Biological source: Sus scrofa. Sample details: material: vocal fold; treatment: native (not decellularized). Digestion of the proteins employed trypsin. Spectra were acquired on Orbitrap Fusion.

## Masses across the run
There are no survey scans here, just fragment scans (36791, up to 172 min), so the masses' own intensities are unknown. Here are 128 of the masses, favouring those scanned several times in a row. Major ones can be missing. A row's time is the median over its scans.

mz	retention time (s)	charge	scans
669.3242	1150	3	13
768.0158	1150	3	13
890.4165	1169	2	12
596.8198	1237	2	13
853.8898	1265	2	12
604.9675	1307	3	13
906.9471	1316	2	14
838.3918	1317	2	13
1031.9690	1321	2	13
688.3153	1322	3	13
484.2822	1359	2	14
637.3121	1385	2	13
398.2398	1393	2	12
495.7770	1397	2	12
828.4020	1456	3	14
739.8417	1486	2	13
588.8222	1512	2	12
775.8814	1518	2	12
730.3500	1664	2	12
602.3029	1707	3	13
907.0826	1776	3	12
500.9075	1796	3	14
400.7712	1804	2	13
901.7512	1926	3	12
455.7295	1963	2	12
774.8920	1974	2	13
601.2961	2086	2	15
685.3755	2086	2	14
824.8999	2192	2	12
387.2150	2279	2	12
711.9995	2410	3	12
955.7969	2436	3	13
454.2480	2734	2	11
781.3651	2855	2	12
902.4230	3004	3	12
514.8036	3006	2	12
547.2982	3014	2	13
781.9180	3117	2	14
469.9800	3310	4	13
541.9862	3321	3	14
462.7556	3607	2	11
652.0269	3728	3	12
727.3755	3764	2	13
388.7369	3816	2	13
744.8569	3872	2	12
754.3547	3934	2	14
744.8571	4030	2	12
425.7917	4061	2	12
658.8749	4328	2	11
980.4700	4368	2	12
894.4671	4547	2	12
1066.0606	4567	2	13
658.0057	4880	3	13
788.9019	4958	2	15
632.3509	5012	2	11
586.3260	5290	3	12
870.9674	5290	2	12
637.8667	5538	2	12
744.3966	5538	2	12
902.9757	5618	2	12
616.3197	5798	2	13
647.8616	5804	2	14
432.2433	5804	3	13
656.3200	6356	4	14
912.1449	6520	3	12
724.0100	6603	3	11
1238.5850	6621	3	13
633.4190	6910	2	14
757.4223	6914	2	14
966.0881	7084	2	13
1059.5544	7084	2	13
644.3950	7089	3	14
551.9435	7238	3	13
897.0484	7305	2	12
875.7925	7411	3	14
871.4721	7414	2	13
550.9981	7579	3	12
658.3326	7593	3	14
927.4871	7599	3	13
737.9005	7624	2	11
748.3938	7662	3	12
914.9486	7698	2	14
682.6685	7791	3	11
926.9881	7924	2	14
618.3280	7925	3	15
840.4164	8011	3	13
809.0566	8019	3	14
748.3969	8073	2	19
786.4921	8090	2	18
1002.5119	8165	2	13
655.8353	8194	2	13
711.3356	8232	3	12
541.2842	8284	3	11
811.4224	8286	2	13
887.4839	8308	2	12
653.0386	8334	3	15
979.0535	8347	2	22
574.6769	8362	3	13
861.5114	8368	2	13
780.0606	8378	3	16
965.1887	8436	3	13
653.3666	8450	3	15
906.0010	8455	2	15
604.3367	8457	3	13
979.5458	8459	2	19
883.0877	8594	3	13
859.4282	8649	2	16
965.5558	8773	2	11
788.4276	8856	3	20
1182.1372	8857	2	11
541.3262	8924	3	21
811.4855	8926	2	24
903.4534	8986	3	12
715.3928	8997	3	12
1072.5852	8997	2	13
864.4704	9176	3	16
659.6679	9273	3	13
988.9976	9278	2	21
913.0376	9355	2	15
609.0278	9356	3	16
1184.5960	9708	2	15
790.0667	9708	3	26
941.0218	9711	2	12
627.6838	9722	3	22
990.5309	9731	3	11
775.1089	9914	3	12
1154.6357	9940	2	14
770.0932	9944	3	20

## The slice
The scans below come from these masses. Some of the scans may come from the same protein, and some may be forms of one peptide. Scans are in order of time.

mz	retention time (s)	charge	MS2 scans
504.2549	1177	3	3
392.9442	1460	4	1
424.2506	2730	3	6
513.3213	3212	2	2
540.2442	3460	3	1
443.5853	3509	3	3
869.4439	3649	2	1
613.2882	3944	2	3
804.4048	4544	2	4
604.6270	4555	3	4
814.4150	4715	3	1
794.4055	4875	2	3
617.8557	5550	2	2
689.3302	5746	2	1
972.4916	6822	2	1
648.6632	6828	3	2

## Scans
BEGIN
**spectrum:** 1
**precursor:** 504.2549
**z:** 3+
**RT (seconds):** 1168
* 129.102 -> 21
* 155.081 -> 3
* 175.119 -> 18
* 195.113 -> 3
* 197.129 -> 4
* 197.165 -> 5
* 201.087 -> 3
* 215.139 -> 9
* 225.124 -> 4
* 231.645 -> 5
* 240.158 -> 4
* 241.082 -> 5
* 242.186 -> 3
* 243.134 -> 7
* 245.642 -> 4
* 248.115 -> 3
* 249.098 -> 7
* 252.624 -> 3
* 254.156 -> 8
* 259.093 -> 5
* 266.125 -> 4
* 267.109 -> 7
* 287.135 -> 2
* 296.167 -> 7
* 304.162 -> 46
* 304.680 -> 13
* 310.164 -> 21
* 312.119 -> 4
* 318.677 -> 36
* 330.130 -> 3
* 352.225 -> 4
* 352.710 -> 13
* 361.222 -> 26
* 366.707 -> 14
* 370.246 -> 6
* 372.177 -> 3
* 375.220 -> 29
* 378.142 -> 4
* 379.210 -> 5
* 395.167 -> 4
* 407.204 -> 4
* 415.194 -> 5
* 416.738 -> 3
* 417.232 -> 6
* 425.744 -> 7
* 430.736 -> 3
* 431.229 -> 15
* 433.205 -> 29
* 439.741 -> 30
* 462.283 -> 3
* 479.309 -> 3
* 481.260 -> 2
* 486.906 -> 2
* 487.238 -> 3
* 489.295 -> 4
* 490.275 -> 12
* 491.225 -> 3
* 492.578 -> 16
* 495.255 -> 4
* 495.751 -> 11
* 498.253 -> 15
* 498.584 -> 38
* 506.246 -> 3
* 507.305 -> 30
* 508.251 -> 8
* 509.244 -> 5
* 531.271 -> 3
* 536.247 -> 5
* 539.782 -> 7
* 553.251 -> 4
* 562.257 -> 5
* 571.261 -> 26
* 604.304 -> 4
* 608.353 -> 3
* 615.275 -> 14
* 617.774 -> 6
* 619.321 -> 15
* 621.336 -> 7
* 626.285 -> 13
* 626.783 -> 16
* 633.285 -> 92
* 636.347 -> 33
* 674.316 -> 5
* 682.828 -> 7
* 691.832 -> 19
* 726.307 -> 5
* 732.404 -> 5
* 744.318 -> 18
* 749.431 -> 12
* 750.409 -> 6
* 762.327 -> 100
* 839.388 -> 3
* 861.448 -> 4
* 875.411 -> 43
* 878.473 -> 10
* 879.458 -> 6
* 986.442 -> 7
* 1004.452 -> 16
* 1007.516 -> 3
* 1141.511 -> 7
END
Best candidate: KLQHELEEAEER
Assignment confidence: 0.99
Explained peaks:
175.119: y1
201.087: internal EA
215.139: internal EL-28
225.124: internal EL-18
241.082: internal EE-18
242.186: b2
243.134: internal EL
245.642: b4-17^2
249.098: internal HE-18
252.624: y4^2
254.156: b4^2
259.093: internal EE
266.125: internal QH
267.109: internal HE
287.135: y2-17
304.162: y2
310.164: b5-17^2
312.119: internal EEA-18
318.677: b5^2
330.130: internal EEA
366.707: b6-17^2
370.246: b3
372.177: internal ELE
375.220: b6^2
379.210: internal LQH
395.167: internal QHE
415.194: y3-18
430.736: b7-18^2
431.229: b7-17^2
433.205: y3
439.741: b7^2
479.309: a4
489.295: b4-18
490.275: b4-17
495.255: b8-18^2
495.751: b8-17^2
498.253: parent-18^3
498.584: parent-17^3
507.305: b4
508.251: internal LQHE
531.271: b9-17^2
539.782: b9^2
562.257: y9-18^2
571.261: y9^2
604.304: b10^2
608.353: a5
615.275: y5-18
619.321: b5-17
626.285: y10-18^2
626.783: y10-17^2
633.285: y5
636.347: b5
682.828: y11-18^2
691.832: y11^2
732.404: b6-17
744.318: y6-18
749.431: b6
762.327: y6
861.448: b7-17
875.411: y7
878.473: b7
986.442: y8-18
1004.452: y8
1007.516: b8
1141.511: y9

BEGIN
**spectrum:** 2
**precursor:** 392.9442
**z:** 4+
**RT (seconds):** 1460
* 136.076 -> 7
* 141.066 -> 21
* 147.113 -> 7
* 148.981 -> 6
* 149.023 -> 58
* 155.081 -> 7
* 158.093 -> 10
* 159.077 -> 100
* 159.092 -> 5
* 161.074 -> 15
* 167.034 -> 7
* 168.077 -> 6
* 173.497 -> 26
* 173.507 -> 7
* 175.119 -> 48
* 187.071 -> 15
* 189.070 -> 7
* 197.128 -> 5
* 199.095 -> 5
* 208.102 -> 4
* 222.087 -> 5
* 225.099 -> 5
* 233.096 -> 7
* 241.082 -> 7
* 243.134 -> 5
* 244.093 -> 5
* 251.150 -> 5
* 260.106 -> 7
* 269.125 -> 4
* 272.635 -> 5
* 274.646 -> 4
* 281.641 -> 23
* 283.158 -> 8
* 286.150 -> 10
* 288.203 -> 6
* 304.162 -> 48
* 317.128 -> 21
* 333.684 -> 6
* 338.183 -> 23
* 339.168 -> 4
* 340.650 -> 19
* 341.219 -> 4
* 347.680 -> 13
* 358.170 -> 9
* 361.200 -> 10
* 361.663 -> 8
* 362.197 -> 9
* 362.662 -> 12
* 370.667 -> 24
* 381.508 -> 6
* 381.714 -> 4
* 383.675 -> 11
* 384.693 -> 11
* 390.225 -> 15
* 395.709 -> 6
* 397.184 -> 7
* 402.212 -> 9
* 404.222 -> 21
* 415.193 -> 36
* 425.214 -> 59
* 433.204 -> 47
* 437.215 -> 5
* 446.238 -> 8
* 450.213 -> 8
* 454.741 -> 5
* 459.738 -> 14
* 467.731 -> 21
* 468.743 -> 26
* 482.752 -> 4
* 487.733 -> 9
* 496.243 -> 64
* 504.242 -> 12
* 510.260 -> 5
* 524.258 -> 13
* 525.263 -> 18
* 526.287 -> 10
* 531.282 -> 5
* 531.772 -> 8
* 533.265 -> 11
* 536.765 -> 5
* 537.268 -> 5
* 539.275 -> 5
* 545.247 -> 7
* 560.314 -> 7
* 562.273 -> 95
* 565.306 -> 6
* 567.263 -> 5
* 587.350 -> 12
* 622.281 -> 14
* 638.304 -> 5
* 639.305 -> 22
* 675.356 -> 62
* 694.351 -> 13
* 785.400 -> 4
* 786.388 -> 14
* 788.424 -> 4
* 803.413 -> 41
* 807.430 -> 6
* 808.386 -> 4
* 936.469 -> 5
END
Compared with scan 1, this peptide measures about 58.00 Da heavier. Recurring here: that scan's y1, y2 and y3. Shifted by that mass, divided by the ion's charge: scan 1's b4 to 565.306, b4^2 to 283.158, b5 to 694.351, b5^2 to 347.680, b6 to 807.430.
Best candidate: K[Carboxymethyl]LQHELEEAEER
Assignment confidence: 0.70
Competing matches: something else, 0.30
Explained peaks:
158.093: y1-17
175.119: y1
208.102: y3-18^2
274.646: b4-17^2
283.158: b4^2
286.150: y2-18
304.162: y2
339.168: b5-17^2
347.680: b5^2
395.709: b6-17^2
404.222: b6^2
415.193: y3-18
433.204: y3
459.738: b7-18^2
468.743: b7^2
504.242: y4
524.258: b8-18^2
533.265: b8^2
565.306: b4
694.351: b5
807.430: b6

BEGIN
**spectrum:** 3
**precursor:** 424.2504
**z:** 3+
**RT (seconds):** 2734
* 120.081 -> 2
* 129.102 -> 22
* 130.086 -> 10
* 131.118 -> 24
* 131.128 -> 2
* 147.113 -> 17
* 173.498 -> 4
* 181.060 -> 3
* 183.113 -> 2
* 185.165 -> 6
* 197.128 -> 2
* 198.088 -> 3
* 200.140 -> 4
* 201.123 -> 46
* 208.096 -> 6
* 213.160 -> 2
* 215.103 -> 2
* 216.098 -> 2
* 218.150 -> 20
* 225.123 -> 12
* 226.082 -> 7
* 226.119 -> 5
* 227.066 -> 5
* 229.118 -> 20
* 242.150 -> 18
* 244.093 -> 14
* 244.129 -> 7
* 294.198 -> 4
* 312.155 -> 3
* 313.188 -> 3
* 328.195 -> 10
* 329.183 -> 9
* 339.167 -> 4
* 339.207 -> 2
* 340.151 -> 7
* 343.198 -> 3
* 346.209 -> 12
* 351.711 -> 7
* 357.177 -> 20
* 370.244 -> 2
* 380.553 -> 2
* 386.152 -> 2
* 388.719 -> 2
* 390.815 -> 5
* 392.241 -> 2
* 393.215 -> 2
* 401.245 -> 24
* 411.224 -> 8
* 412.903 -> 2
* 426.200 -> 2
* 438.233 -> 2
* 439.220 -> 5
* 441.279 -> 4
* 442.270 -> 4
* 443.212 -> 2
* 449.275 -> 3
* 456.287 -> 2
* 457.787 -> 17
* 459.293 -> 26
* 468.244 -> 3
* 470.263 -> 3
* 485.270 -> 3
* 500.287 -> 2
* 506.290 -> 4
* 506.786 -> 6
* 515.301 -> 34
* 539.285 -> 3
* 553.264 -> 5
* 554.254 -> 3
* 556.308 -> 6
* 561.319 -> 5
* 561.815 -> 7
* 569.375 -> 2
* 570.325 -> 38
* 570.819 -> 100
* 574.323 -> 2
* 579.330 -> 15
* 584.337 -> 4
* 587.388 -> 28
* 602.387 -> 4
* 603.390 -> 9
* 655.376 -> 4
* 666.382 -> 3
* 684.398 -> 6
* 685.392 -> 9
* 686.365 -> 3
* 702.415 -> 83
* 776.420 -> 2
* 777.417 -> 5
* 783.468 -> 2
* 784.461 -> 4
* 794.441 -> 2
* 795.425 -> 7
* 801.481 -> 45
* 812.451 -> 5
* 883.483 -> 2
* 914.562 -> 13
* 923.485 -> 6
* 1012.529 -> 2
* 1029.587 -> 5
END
Best candidate: LQDLVDKLQAK
Assignment confidence: 0.99
Explained peaks:
129.102: y1-18
130.086: y1-17
147.113: y1
185.165: internal LV-28
200.140: y2-18
201.123: y2-17
213.160: internal LV
215.103: internal VD
216.098: internal QD-28
218.150: y2
225.123: b2-17
229.118: internal DL
242.150: b2
244.093: internal QD
244.129: internal DK
294.198: y5^2
313.188: internal LQA
328.195: y3-18
329.183: a3
339.167: b3-18
340.151: b3-17
343.198: y6-17^2
346.209: y3
351.711: y6^2
357.177: b3
370.244: internal KLQ
392.241: y7-18^2
401.245: y7^2
441.279: y4-18
442.270: y4-17
443.212: internal DLVD
449.275: y8-17^2
457.787: y8^2
459.293: y4
470.263: b4
485.270: internal DKLQ
506.290: y9-18^2
506.786: y9-17^2
515.301: y9^2
570.325: y10-18^2
570.819: y10-17^2
579.330: y10^2
587.388: y5
684.398: y6-18
685.392: y6-17
702.415: y6
783.468: y7-18
784.461: y7-17
794.441: b7-18
795.425: b7-17
801.481: y7
812.451: b7
914.562: y8
1029.587: y9

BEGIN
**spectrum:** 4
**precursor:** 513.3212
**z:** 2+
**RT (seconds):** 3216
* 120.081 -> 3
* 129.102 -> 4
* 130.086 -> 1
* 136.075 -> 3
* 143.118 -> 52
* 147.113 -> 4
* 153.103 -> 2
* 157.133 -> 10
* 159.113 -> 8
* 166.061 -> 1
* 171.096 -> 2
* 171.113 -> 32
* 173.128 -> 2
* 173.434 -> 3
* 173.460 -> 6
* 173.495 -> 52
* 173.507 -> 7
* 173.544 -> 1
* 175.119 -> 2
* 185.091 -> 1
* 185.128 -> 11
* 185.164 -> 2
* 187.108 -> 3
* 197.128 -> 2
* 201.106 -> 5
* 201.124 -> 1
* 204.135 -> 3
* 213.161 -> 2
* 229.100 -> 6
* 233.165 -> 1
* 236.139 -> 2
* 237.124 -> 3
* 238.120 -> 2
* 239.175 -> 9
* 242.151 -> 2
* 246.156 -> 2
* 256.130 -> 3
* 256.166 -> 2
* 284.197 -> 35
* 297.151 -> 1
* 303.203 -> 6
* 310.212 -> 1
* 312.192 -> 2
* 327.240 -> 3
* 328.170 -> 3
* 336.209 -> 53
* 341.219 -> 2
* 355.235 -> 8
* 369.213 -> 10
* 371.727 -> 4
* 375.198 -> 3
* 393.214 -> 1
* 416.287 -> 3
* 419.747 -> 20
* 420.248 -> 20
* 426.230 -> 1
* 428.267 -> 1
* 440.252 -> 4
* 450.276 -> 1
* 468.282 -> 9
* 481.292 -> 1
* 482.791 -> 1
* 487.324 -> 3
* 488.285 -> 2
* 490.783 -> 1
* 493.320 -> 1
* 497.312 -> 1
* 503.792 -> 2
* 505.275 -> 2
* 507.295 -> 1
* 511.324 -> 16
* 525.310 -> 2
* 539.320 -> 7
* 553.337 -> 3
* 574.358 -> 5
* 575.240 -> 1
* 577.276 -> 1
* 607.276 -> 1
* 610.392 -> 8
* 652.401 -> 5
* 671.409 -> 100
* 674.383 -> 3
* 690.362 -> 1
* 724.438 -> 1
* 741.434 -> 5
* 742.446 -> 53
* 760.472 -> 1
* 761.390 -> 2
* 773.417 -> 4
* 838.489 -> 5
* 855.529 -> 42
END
Best candidate: AVIAPSALVGK
Assignment confidence: 0.99
Explained peaks:
129.102: y1-18
130.086: y1-17
143.118: a2
147.113: y1
153.103: b2-18
157.133: internal IA-28
171.113: b2
185.091: internal PS
185.128: internal IA
185.164: internal VI-28
187.108: y2-17
204.135: y2
213.161: internal VI
238.120: internal APS-18
256.130: internal APS
284.197: b3
303.203: y3
327.240: a4
336.209: y7^2
341.219: internal ALVG
355.235: b4
369.213: internal IAPS
371.727: y8^2
416.287: y4
428.267: y9^2
468.282: internal PSALV
487.324: y5
511.324: a6
539.320: b6
574.358: y6
671.409: y7
724.438: y8-18
742.446: y8
855.529: y9

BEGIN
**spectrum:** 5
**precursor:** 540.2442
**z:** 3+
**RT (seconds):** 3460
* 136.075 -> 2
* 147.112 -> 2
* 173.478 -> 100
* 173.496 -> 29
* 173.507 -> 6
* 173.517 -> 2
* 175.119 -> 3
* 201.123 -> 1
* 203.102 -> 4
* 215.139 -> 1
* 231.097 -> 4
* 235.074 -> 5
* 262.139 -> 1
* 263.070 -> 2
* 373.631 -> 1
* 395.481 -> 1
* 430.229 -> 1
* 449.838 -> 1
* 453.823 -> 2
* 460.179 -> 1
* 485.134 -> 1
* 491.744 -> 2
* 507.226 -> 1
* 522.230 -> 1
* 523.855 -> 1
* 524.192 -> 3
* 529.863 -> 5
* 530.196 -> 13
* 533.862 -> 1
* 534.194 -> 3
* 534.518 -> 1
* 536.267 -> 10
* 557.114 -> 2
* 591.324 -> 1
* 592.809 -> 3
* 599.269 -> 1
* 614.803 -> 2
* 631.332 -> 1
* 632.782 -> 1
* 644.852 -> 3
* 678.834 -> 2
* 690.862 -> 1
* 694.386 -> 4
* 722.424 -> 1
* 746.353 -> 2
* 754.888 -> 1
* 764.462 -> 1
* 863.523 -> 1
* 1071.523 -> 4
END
Best candidate: TC[Carboxymethyl]GDIPDLDHGYVR
Assignment confidence: 0.99
Explained peaks:
136.075: Imm-Y
175.119: y1
235.074: a2
263.070: b2
430.229: y7^2
530.196: b5-18
536.267: y9^2
592.809: y10^2
631.332: y5
678.834: y12^2
746.353: y6
1071.523: y9

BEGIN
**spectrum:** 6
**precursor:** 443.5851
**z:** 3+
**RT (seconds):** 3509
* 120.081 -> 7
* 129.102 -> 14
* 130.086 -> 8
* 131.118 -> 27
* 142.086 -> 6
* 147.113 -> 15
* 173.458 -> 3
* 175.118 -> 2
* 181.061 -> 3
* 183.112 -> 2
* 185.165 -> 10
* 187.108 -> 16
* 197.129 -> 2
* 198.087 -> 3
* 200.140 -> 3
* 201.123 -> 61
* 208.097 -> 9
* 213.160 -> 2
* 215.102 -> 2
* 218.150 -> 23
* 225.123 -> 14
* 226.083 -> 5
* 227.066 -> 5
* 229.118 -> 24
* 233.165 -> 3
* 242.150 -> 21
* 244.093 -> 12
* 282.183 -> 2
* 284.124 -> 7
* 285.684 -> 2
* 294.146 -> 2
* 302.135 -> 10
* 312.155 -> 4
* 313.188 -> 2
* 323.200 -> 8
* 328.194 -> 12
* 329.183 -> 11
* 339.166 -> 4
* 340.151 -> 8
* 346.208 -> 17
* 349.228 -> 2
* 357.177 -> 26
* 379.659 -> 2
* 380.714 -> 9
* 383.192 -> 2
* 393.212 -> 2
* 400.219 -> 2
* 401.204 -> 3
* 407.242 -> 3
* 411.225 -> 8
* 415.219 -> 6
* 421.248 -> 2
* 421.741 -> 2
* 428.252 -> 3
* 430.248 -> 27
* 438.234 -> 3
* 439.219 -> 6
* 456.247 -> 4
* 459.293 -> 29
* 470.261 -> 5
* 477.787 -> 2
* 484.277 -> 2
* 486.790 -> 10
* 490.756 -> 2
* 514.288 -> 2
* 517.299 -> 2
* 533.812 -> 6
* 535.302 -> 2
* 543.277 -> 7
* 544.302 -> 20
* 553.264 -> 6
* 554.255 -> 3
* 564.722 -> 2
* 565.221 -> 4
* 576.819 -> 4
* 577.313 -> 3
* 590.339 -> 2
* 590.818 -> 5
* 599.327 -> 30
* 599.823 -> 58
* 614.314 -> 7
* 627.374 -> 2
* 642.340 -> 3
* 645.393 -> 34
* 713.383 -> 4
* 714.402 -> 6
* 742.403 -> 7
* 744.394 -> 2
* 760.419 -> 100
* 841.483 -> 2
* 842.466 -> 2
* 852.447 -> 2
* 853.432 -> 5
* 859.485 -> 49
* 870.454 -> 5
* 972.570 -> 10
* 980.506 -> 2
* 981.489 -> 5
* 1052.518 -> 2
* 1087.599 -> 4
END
Compared with scan 3, the neutral mass is about 58.00 Da heavier. The peaks in common include scan 3's b2, b3, b4, y1, y2, y3 and y4. Moved by the same mass, divided by the ion's charge: that scan's b7 to 870.454, y5 to 645.393, y5^2 to 323.200, y6 to 760.419, y6^2 to 380.714.
Best candidate: LQDLVDK[Carboxymethyl]LQAK
Assignment confidence: 0.75
Competing matches: something else, 0.25
Explained peaks:
129.102: y1-18
130.086: y1-17
147.113: y1
185.165: internal LV-28
187.108: internal VD-28
200.140: y2-18
201.123: y2-17
213.160: internal LV
215.102: internal VD
218.150: y2
225.123: b2-17
229.118: internal DL
242.150: b2
244.093: internal QD
302.135: internal DK[Carboxymethyl]
313.188: internal LQA
323.200: y5^2
329.183: a3
339.166: b3-18
340.151: b3-17
346.208: y3
357.177: b3
380.714: y6^2
401.204: internal VDK[Carboxymethyl]
415.219: internal DK[Carboxymethyl]L
428.252: internal K[Carboxymethyl]LQ
430.248: y7^2
456.247: internal QDLV
459.293: y4
470.261: b4
477.787: y8-18^2
486.790: y8^2
514.288: internal LVDK[Carboxymethyl]
535.302: y9-18^2
543.277: internal DK[Carboxymethyl]LQ
544.302: y9^2
599.327: y10-18^2
599.823: y10-17^2
645.393: y5
742.403: y6-18
760.419: y6
841.483: y7-18
842.466: y7-17
852.447: b7-18
853.432: b7-17
859.485: y7
870.454: b7
972.570: y8
1087.599: y9

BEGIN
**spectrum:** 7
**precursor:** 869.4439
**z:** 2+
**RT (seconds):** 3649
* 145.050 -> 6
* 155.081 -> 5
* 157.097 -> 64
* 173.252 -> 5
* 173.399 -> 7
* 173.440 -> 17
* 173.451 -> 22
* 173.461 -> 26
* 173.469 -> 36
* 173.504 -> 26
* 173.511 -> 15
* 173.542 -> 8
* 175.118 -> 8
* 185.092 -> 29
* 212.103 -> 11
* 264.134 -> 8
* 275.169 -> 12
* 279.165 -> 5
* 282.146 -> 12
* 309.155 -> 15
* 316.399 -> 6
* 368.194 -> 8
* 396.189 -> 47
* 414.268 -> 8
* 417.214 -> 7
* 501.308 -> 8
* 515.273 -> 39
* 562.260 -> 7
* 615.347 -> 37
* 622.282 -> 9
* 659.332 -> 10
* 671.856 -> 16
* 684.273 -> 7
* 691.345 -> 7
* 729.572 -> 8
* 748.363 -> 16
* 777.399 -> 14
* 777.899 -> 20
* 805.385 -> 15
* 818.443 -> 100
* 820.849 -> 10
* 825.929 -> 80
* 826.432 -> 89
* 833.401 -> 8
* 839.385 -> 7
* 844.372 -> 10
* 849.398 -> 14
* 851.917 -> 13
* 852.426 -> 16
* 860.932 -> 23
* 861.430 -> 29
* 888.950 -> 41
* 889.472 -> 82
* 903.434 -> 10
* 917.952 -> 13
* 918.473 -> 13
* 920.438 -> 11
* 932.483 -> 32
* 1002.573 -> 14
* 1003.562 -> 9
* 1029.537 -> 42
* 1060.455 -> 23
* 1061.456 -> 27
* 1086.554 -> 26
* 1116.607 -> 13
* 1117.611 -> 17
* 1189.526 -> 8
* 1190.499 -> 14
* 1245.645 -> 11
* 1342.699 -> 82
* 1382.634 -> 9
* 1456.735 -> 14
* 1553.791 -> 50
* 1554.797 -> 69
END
Best candidate: SPPNPENIAPGYSGPLK
Assignment confidence: 0.99
Explained peaks:
155.081: internal PG
157.097: a2
185.092: b2
212.103: internal PN
264.134: b3-18
282.146: b3
309.155: internal PPN
368.194: a4
396.189: b4
414.268: y4
501.308: y5
622.282: b6
671.856: y13^2
777.399: y15^2
777.899: y15^2+i
818.443: y8
825.929: y16^2
826.432: y16^2+i
849.398: b8
860.932: parent-17^2
861.430: parent-17^2+i
889.472: y9
903.434: b9-17
920.438: b9
1002.573: y10
1116.607: y11
1117.611: y11+i
1245.645: y12
1342.699: y13
1456.735: y14
1553.791: y15
1554.797: y15+i

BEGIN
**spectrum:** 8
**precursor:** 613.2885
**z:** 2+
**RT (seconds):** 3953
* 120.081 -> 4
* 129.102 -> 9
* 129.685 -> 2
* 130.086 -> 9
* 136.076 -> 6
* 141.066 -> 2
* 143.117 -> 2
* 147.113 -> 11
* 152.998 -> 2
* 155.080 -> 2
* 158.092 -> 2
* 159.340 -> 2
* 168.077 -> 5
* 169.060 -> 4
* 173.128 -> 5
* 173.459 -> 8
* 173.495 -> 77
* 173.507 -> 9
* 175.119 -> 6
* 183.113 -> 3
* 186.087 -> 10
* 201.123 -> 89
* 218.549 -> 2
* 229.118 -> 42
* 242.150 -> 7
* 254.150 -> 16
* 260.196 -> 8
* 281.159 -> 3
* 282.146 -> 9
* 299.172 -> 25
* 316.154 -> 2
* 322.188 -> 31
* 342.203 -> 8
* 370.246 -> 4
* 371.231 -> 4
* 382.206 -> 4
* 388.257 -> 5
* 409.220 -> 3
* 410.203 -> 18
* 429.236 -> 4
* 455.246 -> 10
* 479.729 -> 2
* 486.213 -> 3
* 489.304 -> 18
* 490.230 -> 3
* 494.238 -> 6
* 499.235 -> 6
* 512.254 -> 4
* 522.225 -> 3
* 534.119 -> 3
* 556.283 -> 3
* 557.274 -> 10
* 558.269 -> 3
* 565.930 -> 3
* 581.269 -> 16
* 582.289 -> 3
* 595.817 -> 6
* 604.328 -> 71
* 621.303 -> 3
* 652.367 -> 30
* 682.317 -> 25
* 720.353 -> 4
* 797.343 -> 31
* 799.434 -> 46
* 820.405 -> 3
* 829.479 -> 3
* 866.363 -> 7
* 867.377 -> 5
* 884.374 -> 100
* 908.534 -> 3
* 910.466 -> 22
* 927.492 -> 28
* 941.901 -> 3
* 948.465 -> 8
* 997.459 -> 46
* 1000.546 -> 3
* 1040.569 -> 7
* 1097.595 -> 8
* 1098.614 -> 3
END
Best candidate: DIISDTSGDFR
Assignment confidence: 0.99
Explained peaks:
120.081: Imm-F
158.092: y1-17
175.119: y1
201.123: a2
229.118: b2
316.154: internal ISD
322.188: y2
342.203: b3
429.236: b4
490.230: y9-18^2
494.238: y4
499.235: y9^2
581.269: y5
682.317: y6
797.343: y7
866.363: y8-18
884.374: y8
997.459: y9
Probable second peptide in the scan: QGIQFYTQLK (2+, m/z 613.33): y1 147.113, b2 186.087, y2 260.196, b3 299.172, y3 388.257, y4 489.304, y5 652.367, y6 799.434, y7 927.492, y9 1097.595

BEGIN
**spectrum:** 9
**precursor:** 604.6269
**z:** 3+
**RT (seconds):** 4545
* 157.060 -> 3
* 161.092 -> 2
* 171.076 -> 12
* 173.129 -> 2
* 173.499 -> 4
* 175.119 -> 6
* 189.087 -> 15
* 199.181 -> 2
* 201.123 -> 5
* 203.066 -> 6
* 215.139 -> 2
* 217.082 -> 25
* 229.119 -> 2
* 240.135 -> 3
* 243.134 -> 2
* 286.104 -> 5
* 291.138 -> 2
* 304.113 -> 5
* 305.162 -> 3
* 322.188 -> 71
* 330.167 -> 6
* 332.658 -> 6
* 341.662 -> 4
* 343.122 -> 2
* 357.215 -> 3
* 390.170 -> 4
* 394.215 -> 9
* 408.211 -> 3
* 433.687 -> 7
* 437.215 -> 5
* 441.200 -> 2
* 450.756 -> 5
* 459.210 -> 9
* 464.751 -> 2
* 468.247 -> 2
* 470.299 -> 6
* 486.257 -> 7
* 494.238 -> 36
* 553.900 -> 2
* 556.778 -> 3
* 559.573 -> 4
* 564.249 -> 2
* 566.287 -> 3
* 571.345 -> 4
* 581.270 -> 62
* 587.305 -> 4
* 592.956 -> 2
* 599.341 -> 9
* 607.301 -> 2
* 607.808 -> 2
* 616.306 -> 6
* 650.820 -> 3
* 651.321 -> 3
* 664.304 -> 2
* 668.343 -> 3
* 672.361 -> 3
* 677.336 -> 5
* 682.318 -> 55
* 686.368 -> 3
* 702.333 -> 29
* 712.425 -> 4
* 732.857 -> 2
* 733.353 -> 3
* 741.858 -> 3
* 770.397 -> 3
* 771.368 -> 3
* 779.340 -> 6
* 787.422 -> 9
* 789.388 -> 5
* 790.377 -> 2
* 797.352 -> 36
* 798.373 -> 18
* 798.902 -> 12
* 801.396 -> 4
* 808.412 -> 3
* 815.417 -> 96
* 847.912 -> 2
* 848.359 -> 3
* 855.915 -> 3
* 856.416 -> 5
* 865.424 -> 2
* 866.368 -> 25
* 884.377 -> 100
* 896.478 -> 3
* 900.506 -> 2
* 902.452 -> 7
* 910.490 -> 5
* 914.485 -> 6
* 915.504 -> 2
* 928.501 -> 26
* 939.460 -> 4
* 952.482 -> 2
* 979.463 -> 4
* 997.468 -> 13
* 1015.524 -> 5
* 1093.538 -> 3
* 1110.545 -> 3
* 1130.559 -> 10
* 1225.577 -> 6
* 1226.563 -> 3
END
Relative to scan 8, the neutral mass is about 586.30 Da heavier. The peaks in common include that scan's y1, y2, y4, y5, y6, y7, y8 and y9. Shifted by that mass: that scan's b2 to 815.417 (b7 here), b3 to 928.501 (b8 here).
Best candidate: TDLEKDIISDTSGDFR
Assignment confidence: 0.99
Explained peaks:
173.129: internal IS-28
175.119: y1
189.087: a2
201.123: internal IS
203.066: internal SD
215.139: internal LE-28
217.082: b2
229.119: internal DL
243.134: internal LE
286.104: internal SDT-18
291.138: y5^2
304.113: internal SDT
305.162: y2-17
322.188: y2
330.167: b3
332.658: y6-18^2
341.662: y6^2
357.215: internal KDI
390.170: y7-18^2
408.211: b7^2
433.687: y8-18^2
437.215: y3
441.200: b4-18
459.210: b4
464.751: b8^2
470.299: internal KDII
486.257: internal DLEK
494.238: y4
556.778: b10-18^2
581.270: y5
587.305: b5
607.301: b11-18^2
607.808: b11-18^2+i
616.306: b11^2
650.820: b12-18^2
651.321: b12-18^2+i
664.304: y6-18
677.336: y12^2
682.318: y6
702.333: b6
732.857: y13-18^2
733.353: y13-17^2
741.858: y13^2
779.340: y7-18
787.422: a7
797.352: y7
815.417: b7
855.915: y15^2
856.416: y15^2+i
866.368: y8-18
884.377: y8
900.506: a8
910.490: b8-18
928.501: b8
997.468: y9
1110.545: y10
1130.559: b10
1225.577: y11

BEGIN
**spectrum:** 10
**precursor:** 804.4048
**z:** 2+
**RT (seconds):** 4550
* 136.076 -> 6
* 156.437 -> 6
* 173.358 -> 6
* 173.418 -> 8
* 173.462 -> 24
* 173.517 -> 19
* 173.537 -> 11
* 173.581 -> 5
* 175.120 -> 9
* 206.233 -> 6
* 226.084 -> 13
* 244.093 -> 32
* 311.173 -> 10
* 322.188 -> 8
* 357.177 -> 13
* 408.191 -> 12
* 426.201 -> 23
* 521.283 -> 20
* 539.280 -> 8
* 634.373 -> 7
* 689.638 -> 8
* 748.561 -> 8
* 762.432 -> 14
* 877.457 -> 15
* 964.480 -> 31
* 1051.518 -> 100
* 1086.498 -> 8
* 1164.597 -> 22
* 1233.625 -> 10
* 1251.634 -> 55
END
Best candidate: ENISISSDQLAQFR
Assignment confidence: 0.99
Explained peaks:
175.120: y1
226.084: b2-18
244.093: b2
322.188: y2
357.177: b3
426.201: b4-18
521.283: y4
539.280: b5-18
634.373: y5
762.432: y6
877.457: y7
964.480: y8
1051.518: y9
1164.597: y10
1233.625: y11-18
1251.634: y11

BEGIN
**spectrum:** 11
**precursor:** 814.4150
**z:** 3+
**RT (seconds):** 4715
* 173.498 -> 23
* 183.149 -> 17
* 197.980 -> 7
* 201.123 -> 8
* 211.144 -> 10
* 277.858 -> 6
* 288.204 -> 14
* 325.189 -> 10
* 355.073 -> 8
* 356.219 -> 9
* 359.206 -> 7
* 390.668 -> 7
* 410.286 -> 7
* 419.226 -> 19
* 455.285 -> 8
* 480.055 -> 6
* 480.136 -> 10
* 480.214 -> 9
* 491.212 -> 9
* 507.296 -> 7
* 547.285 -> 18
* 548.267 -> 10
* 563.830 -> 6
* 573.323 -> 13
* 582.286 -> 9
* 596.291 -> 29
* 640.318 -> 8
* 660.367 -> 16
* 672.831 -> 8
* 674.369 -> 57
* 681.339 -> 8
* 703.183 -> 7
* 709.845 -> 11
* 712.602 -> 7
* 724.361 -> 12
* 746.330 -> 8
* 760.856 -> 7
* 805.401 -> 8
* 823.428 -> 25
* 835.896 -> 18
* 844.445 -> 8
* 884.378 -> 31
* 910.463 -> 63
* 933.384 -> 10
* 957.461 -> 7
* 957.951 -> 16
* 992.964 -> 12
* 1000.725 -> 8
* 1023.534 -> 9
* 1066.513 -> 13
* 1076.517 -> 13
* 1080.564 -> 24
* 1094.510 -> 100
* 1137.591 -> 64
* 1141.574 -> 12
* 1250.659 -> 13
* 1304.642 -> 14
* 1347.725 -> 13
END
Best candidate: SSGEVDHTAPLPIGGLSYIQGNTK
Assignment confidence: 0.99
Explained peaks:
183.149: internal PL-28
201.123: internal LS
211.144: internal PL
325.189: internal PIGG
419.226: y4
491.212: b10^2
547.285: y5
596.291: b12^2
660.367: y6
674.369: y13^2
681.339: b14^2
709.845: b15^2
823.428: y7
884.378: b9
910.463: y8
1023.534: y9
1066.513: a11
1076.517: b11-18
1080.564: y10
1094.510: b11
1137.591: y11
1250.659: y12
1304.642: b13
1347.725: y13

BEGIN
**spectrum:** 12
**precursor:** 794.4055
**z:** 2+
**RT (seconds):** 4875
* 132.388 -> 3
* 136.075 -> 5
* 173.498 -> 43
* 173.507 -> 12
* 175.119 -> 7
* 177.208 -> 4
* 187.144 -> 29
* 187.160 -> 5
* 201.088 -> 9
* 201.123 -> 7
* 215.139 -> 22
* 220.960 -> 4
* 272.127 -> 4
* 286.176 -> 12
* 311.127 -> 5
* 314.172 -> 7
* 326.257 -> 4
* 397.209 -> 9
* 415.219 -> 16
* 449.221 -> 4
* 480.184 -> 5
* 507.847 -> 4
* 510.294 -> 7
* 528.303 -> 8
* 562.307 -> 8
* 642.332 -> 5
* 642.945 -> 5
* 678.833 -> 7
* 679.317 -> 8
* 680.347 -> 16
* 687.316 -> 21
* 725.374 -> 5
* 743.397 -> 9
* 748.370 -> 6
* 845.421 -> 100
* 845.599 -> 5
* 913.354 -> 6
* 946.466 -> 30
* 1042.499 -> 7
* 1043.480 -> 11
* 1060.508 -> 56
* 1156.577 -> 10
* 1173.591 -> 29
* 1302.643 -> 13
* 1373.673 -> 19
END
Best candidate: TLAELNTPGELC[Carboxymethyl]IR
Assignment confidence: 0.99
Explained peaks:
175.119: y1
187.144: a2
201.088: internal AE
215.139: b2
286.176: b3
314.172: internal LAE
397.209: b4-18
415.219: b4
449.221: y3
510.294: b5-18
528.303: b5
562.307: y4
678.833: y12-17^2
725.374: b7-18
743.397: b7
748.370: y6
845.421: y7
946.466: y8
1042.499: y9-18
1043.480: y9-17
1060.508: y9
1156.577: y10-17
1173.591: y10
1302.643: y11
1373.673: y12

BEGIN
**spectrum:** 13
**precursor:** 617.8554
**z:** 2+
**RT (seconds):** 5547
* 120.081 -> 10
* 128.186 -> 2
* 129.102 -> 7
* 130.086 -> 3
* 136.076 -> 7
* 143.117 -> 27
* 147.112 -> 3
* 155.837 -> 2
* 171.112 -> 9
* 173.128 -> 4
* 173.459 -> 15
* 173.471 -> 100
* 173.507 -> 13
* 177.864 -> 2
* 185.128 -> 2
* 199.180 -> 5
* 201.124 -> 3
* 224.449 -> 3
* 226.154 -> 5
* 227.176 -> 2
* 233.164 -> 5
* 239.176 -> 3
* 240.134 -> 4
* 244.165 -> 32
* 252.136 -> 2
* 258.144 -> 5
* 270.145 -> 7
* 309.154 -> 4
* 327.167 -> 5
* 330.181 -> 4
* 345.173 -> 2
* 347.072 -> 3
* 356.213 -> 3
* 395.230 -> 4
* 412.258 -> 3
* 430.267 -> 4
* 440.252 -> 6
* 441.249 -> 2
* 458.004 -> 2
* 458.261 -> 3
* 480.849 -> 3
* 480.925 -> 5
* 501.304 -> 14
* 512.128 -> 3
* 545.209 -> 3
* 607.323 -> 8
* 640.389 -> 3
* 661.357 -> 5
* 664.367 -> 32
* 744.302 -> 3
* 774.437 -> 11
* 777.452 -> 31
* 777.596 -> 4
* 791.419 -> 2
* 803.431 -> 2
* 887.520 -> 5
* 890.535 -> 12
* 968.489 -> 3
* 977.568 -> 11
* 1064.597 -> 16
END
Best candidate: GLSSLLYGSIPK
Assignment confidence: 0.99
Explained peaks:
129.102: y1-18
130.086: y1-17
136.076: Imm-Y
143.117: a2
147.112: y1
171.112: b2
173.128: internal LS-28
199.180: internal LL-28
201.124: internal LS
226.154: y2-18
227.176: internal LL
240.134: b3-18
244.165: y2
258.144: b3
327.167: b4-18
345.173: b4
430.267: a5
440.252: b5-18
458.261: b5
501.304: y5
664.367: y6
777.452: y7
890.535: y8
977.568: y9
1064.597: y10

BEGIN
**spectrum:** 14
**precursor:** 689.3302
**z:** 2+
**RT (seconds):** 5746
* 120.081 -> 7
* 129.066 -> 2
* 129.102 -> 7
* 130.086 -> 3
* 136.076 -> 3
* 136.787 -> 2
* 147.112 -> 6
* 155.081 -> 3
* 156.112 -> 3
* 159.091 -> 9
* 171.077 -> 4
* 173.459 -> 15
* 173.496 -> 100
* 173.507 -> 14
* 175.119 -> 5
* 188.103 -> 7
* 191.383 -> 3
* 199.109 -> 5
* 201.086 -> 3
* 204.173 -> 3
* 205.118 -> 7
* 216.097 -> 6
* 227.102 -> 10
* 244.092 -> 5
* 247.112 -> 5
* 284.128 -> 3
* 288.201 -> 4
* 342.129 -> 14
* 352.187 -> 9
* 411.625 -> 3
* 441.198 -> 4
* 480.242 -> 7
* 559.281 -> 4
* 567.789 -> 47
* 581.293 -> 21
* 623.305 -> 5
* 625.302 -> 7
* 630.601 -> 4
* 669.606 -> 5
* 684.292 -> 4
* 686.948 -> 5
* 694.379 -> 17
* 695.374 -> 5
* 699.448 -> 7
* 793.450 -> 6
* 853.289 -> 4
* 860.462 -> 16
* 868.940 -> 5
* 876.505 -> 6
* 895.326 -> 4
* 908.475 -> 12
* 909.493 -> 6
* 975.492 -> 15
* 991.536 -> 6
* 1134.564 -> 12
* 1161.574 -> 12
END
Best candidate: NTWDC[Carboxymethyl]GLQILR as its M+1 isotope
Assignment confidence: 0.80
Competing matches: N[Deamidated]TWDC[Carboxymethyl]GLQILR, 0.10
Explained peaks for the leading candidate:
159.091: Imm-W
175.119: y1
188.103: a2
216.097: b2
288.201: y2
581.293: y9^2
623.305: y10-17^2
699.448: y6
860.462: y7
975.492: y8
1161.574: y9

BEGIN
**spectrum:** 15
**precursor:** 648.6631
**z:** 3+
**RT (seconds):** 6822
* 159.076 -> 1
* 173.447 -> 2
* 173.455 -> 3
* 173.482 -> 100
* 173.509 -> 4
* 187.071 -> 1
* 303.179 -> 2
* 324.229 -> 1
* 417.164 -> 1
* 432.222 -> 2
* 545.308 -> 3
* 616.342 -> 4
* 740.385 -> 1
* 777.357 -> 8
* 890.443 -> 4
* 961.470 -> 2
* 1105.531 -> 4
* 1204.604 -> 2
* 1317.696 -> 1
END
Best candidate: GEETPIIVGSALC[Carboxymethyl]ALEQR
Assignment confidence: 0.99
Explained peaks:
159.076: a2
187.071: b2
303.179: y2
324.229: internal PII
417.164: b4
432.222: y3
545.308: y4
616.342: y5
740.385: b7
777.357: y6
890.443: y7
961.470: y8
1105.531: y10
1204.604: y11
1317.696: y12

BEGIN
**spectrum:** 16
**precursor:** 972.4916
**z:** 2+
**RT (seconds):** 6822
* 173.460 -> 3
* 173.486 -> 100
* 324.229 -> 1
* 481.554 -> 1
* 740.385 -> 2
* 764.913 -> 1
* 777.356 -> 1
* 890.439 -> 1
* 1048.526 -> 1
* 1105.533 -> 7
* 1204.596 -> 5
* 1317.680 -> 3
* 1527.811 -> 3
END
The same neutral mass as scan 15, at another charge and at about the same time. Shared peaks include scan 15's b7, y6, y7, y10, y11 and y12.
Best candidate: GEETPIIVGSALC[Carboxymethyl]ALEQR
Assignment confidence: 0.90
Explained peaks:
740.385: b7
777.356: y6
890.439: y7
1105.533: y10
1204.596: y11
1317.680: y12
1527.811: y14

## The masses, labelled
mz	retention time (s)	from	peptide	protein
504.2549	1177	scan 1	KLQHELEEAEER	MYH1 (or a close relative)
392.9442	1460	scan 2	K[Carboxymethyl]LQHELEEAEER (uncertain)	MYH1 (or a close relative), if the peptide is right
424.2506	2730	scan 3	LQDLVDKLQAK	MYH1 (or a close relative)
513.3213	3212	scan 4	AVIAPSALVGK	NDUFB11
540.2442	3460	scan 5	TC[Carboxymethyl]GDIPDLDHGYVR	Complement factor H isoform a (A0A480TLF3)
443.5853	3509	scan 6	LQDLVDK[Carboxymethyl]LQAK (uncertain)	MYH1 (or a close relative), if the peptide is right
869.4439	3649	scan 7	SPPNPENIAPGYSGPLK	Myozenin 2 (A0A4X1V397)
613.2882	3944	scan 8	DIISDTSGDFR	ANXA2
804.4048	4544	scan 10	ENISISSDQLAQFR	CA1
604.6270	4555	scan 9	TDLEKDIISDTSGDFR	ANXA2
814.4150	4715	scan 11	SSGEVDHTAPLPIGGLSYIQGNTK	ACSF2
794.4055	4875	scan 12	TLAELNTPGELC[Carboxymethyl]IR	ACSF2
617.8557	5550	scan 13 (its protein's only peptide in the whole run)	GLSSLLYGSIPK	Tricarboxylate transport protein, mitochondrial (A0A480LR40) (rests on one peptide)
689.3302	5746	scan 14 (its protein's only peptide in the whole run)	NTWDC[Carboxymethyl]GLQILR as its M+1 isotope (uncertain)	Tricarboxylate transport protein, mitochondrial (A0A480LR40) (rests on one peptide)
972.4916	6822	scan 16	GEETPIIVGSALC[Carboxymethyl]ALEQR	Elongation factor Tu (A0A4X1UAP2)
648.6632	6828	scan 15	GEETPIIVGSALC[Carboxymethyl]ALEQR	Elongation factor Tu (A0A4X1UAP2)

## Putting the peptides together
- Scans 1 and 3: 2 peptides of Myosin-1 (MYH1, Q9TV61). These scans cover residues 1868-1878 and 1902-1913 of its 1939 residues. Each could also come from a close relative. Scans 2 and 6 may belong here too.
- Scans 8 and 9: 2 peptides of Annexin A2 (ANXA2, P19620). These scans cover residues 153-168 of its 339 residues.
- Scans 11 and 12: 2 peptides of Medium-chain acyl-CoA ligase ACSF2, mitochondrial (ACSF2, A0A8D1GYE4). These scans cover residues 169-192 and 577-590 of its 741 residues.
- Scans 13 and 14: 2 peptides of Tricarboxylate transport protein, mitochondrial (A0A480LR40). These scans cover residues 170-181 and 342-352 of its 395 residues.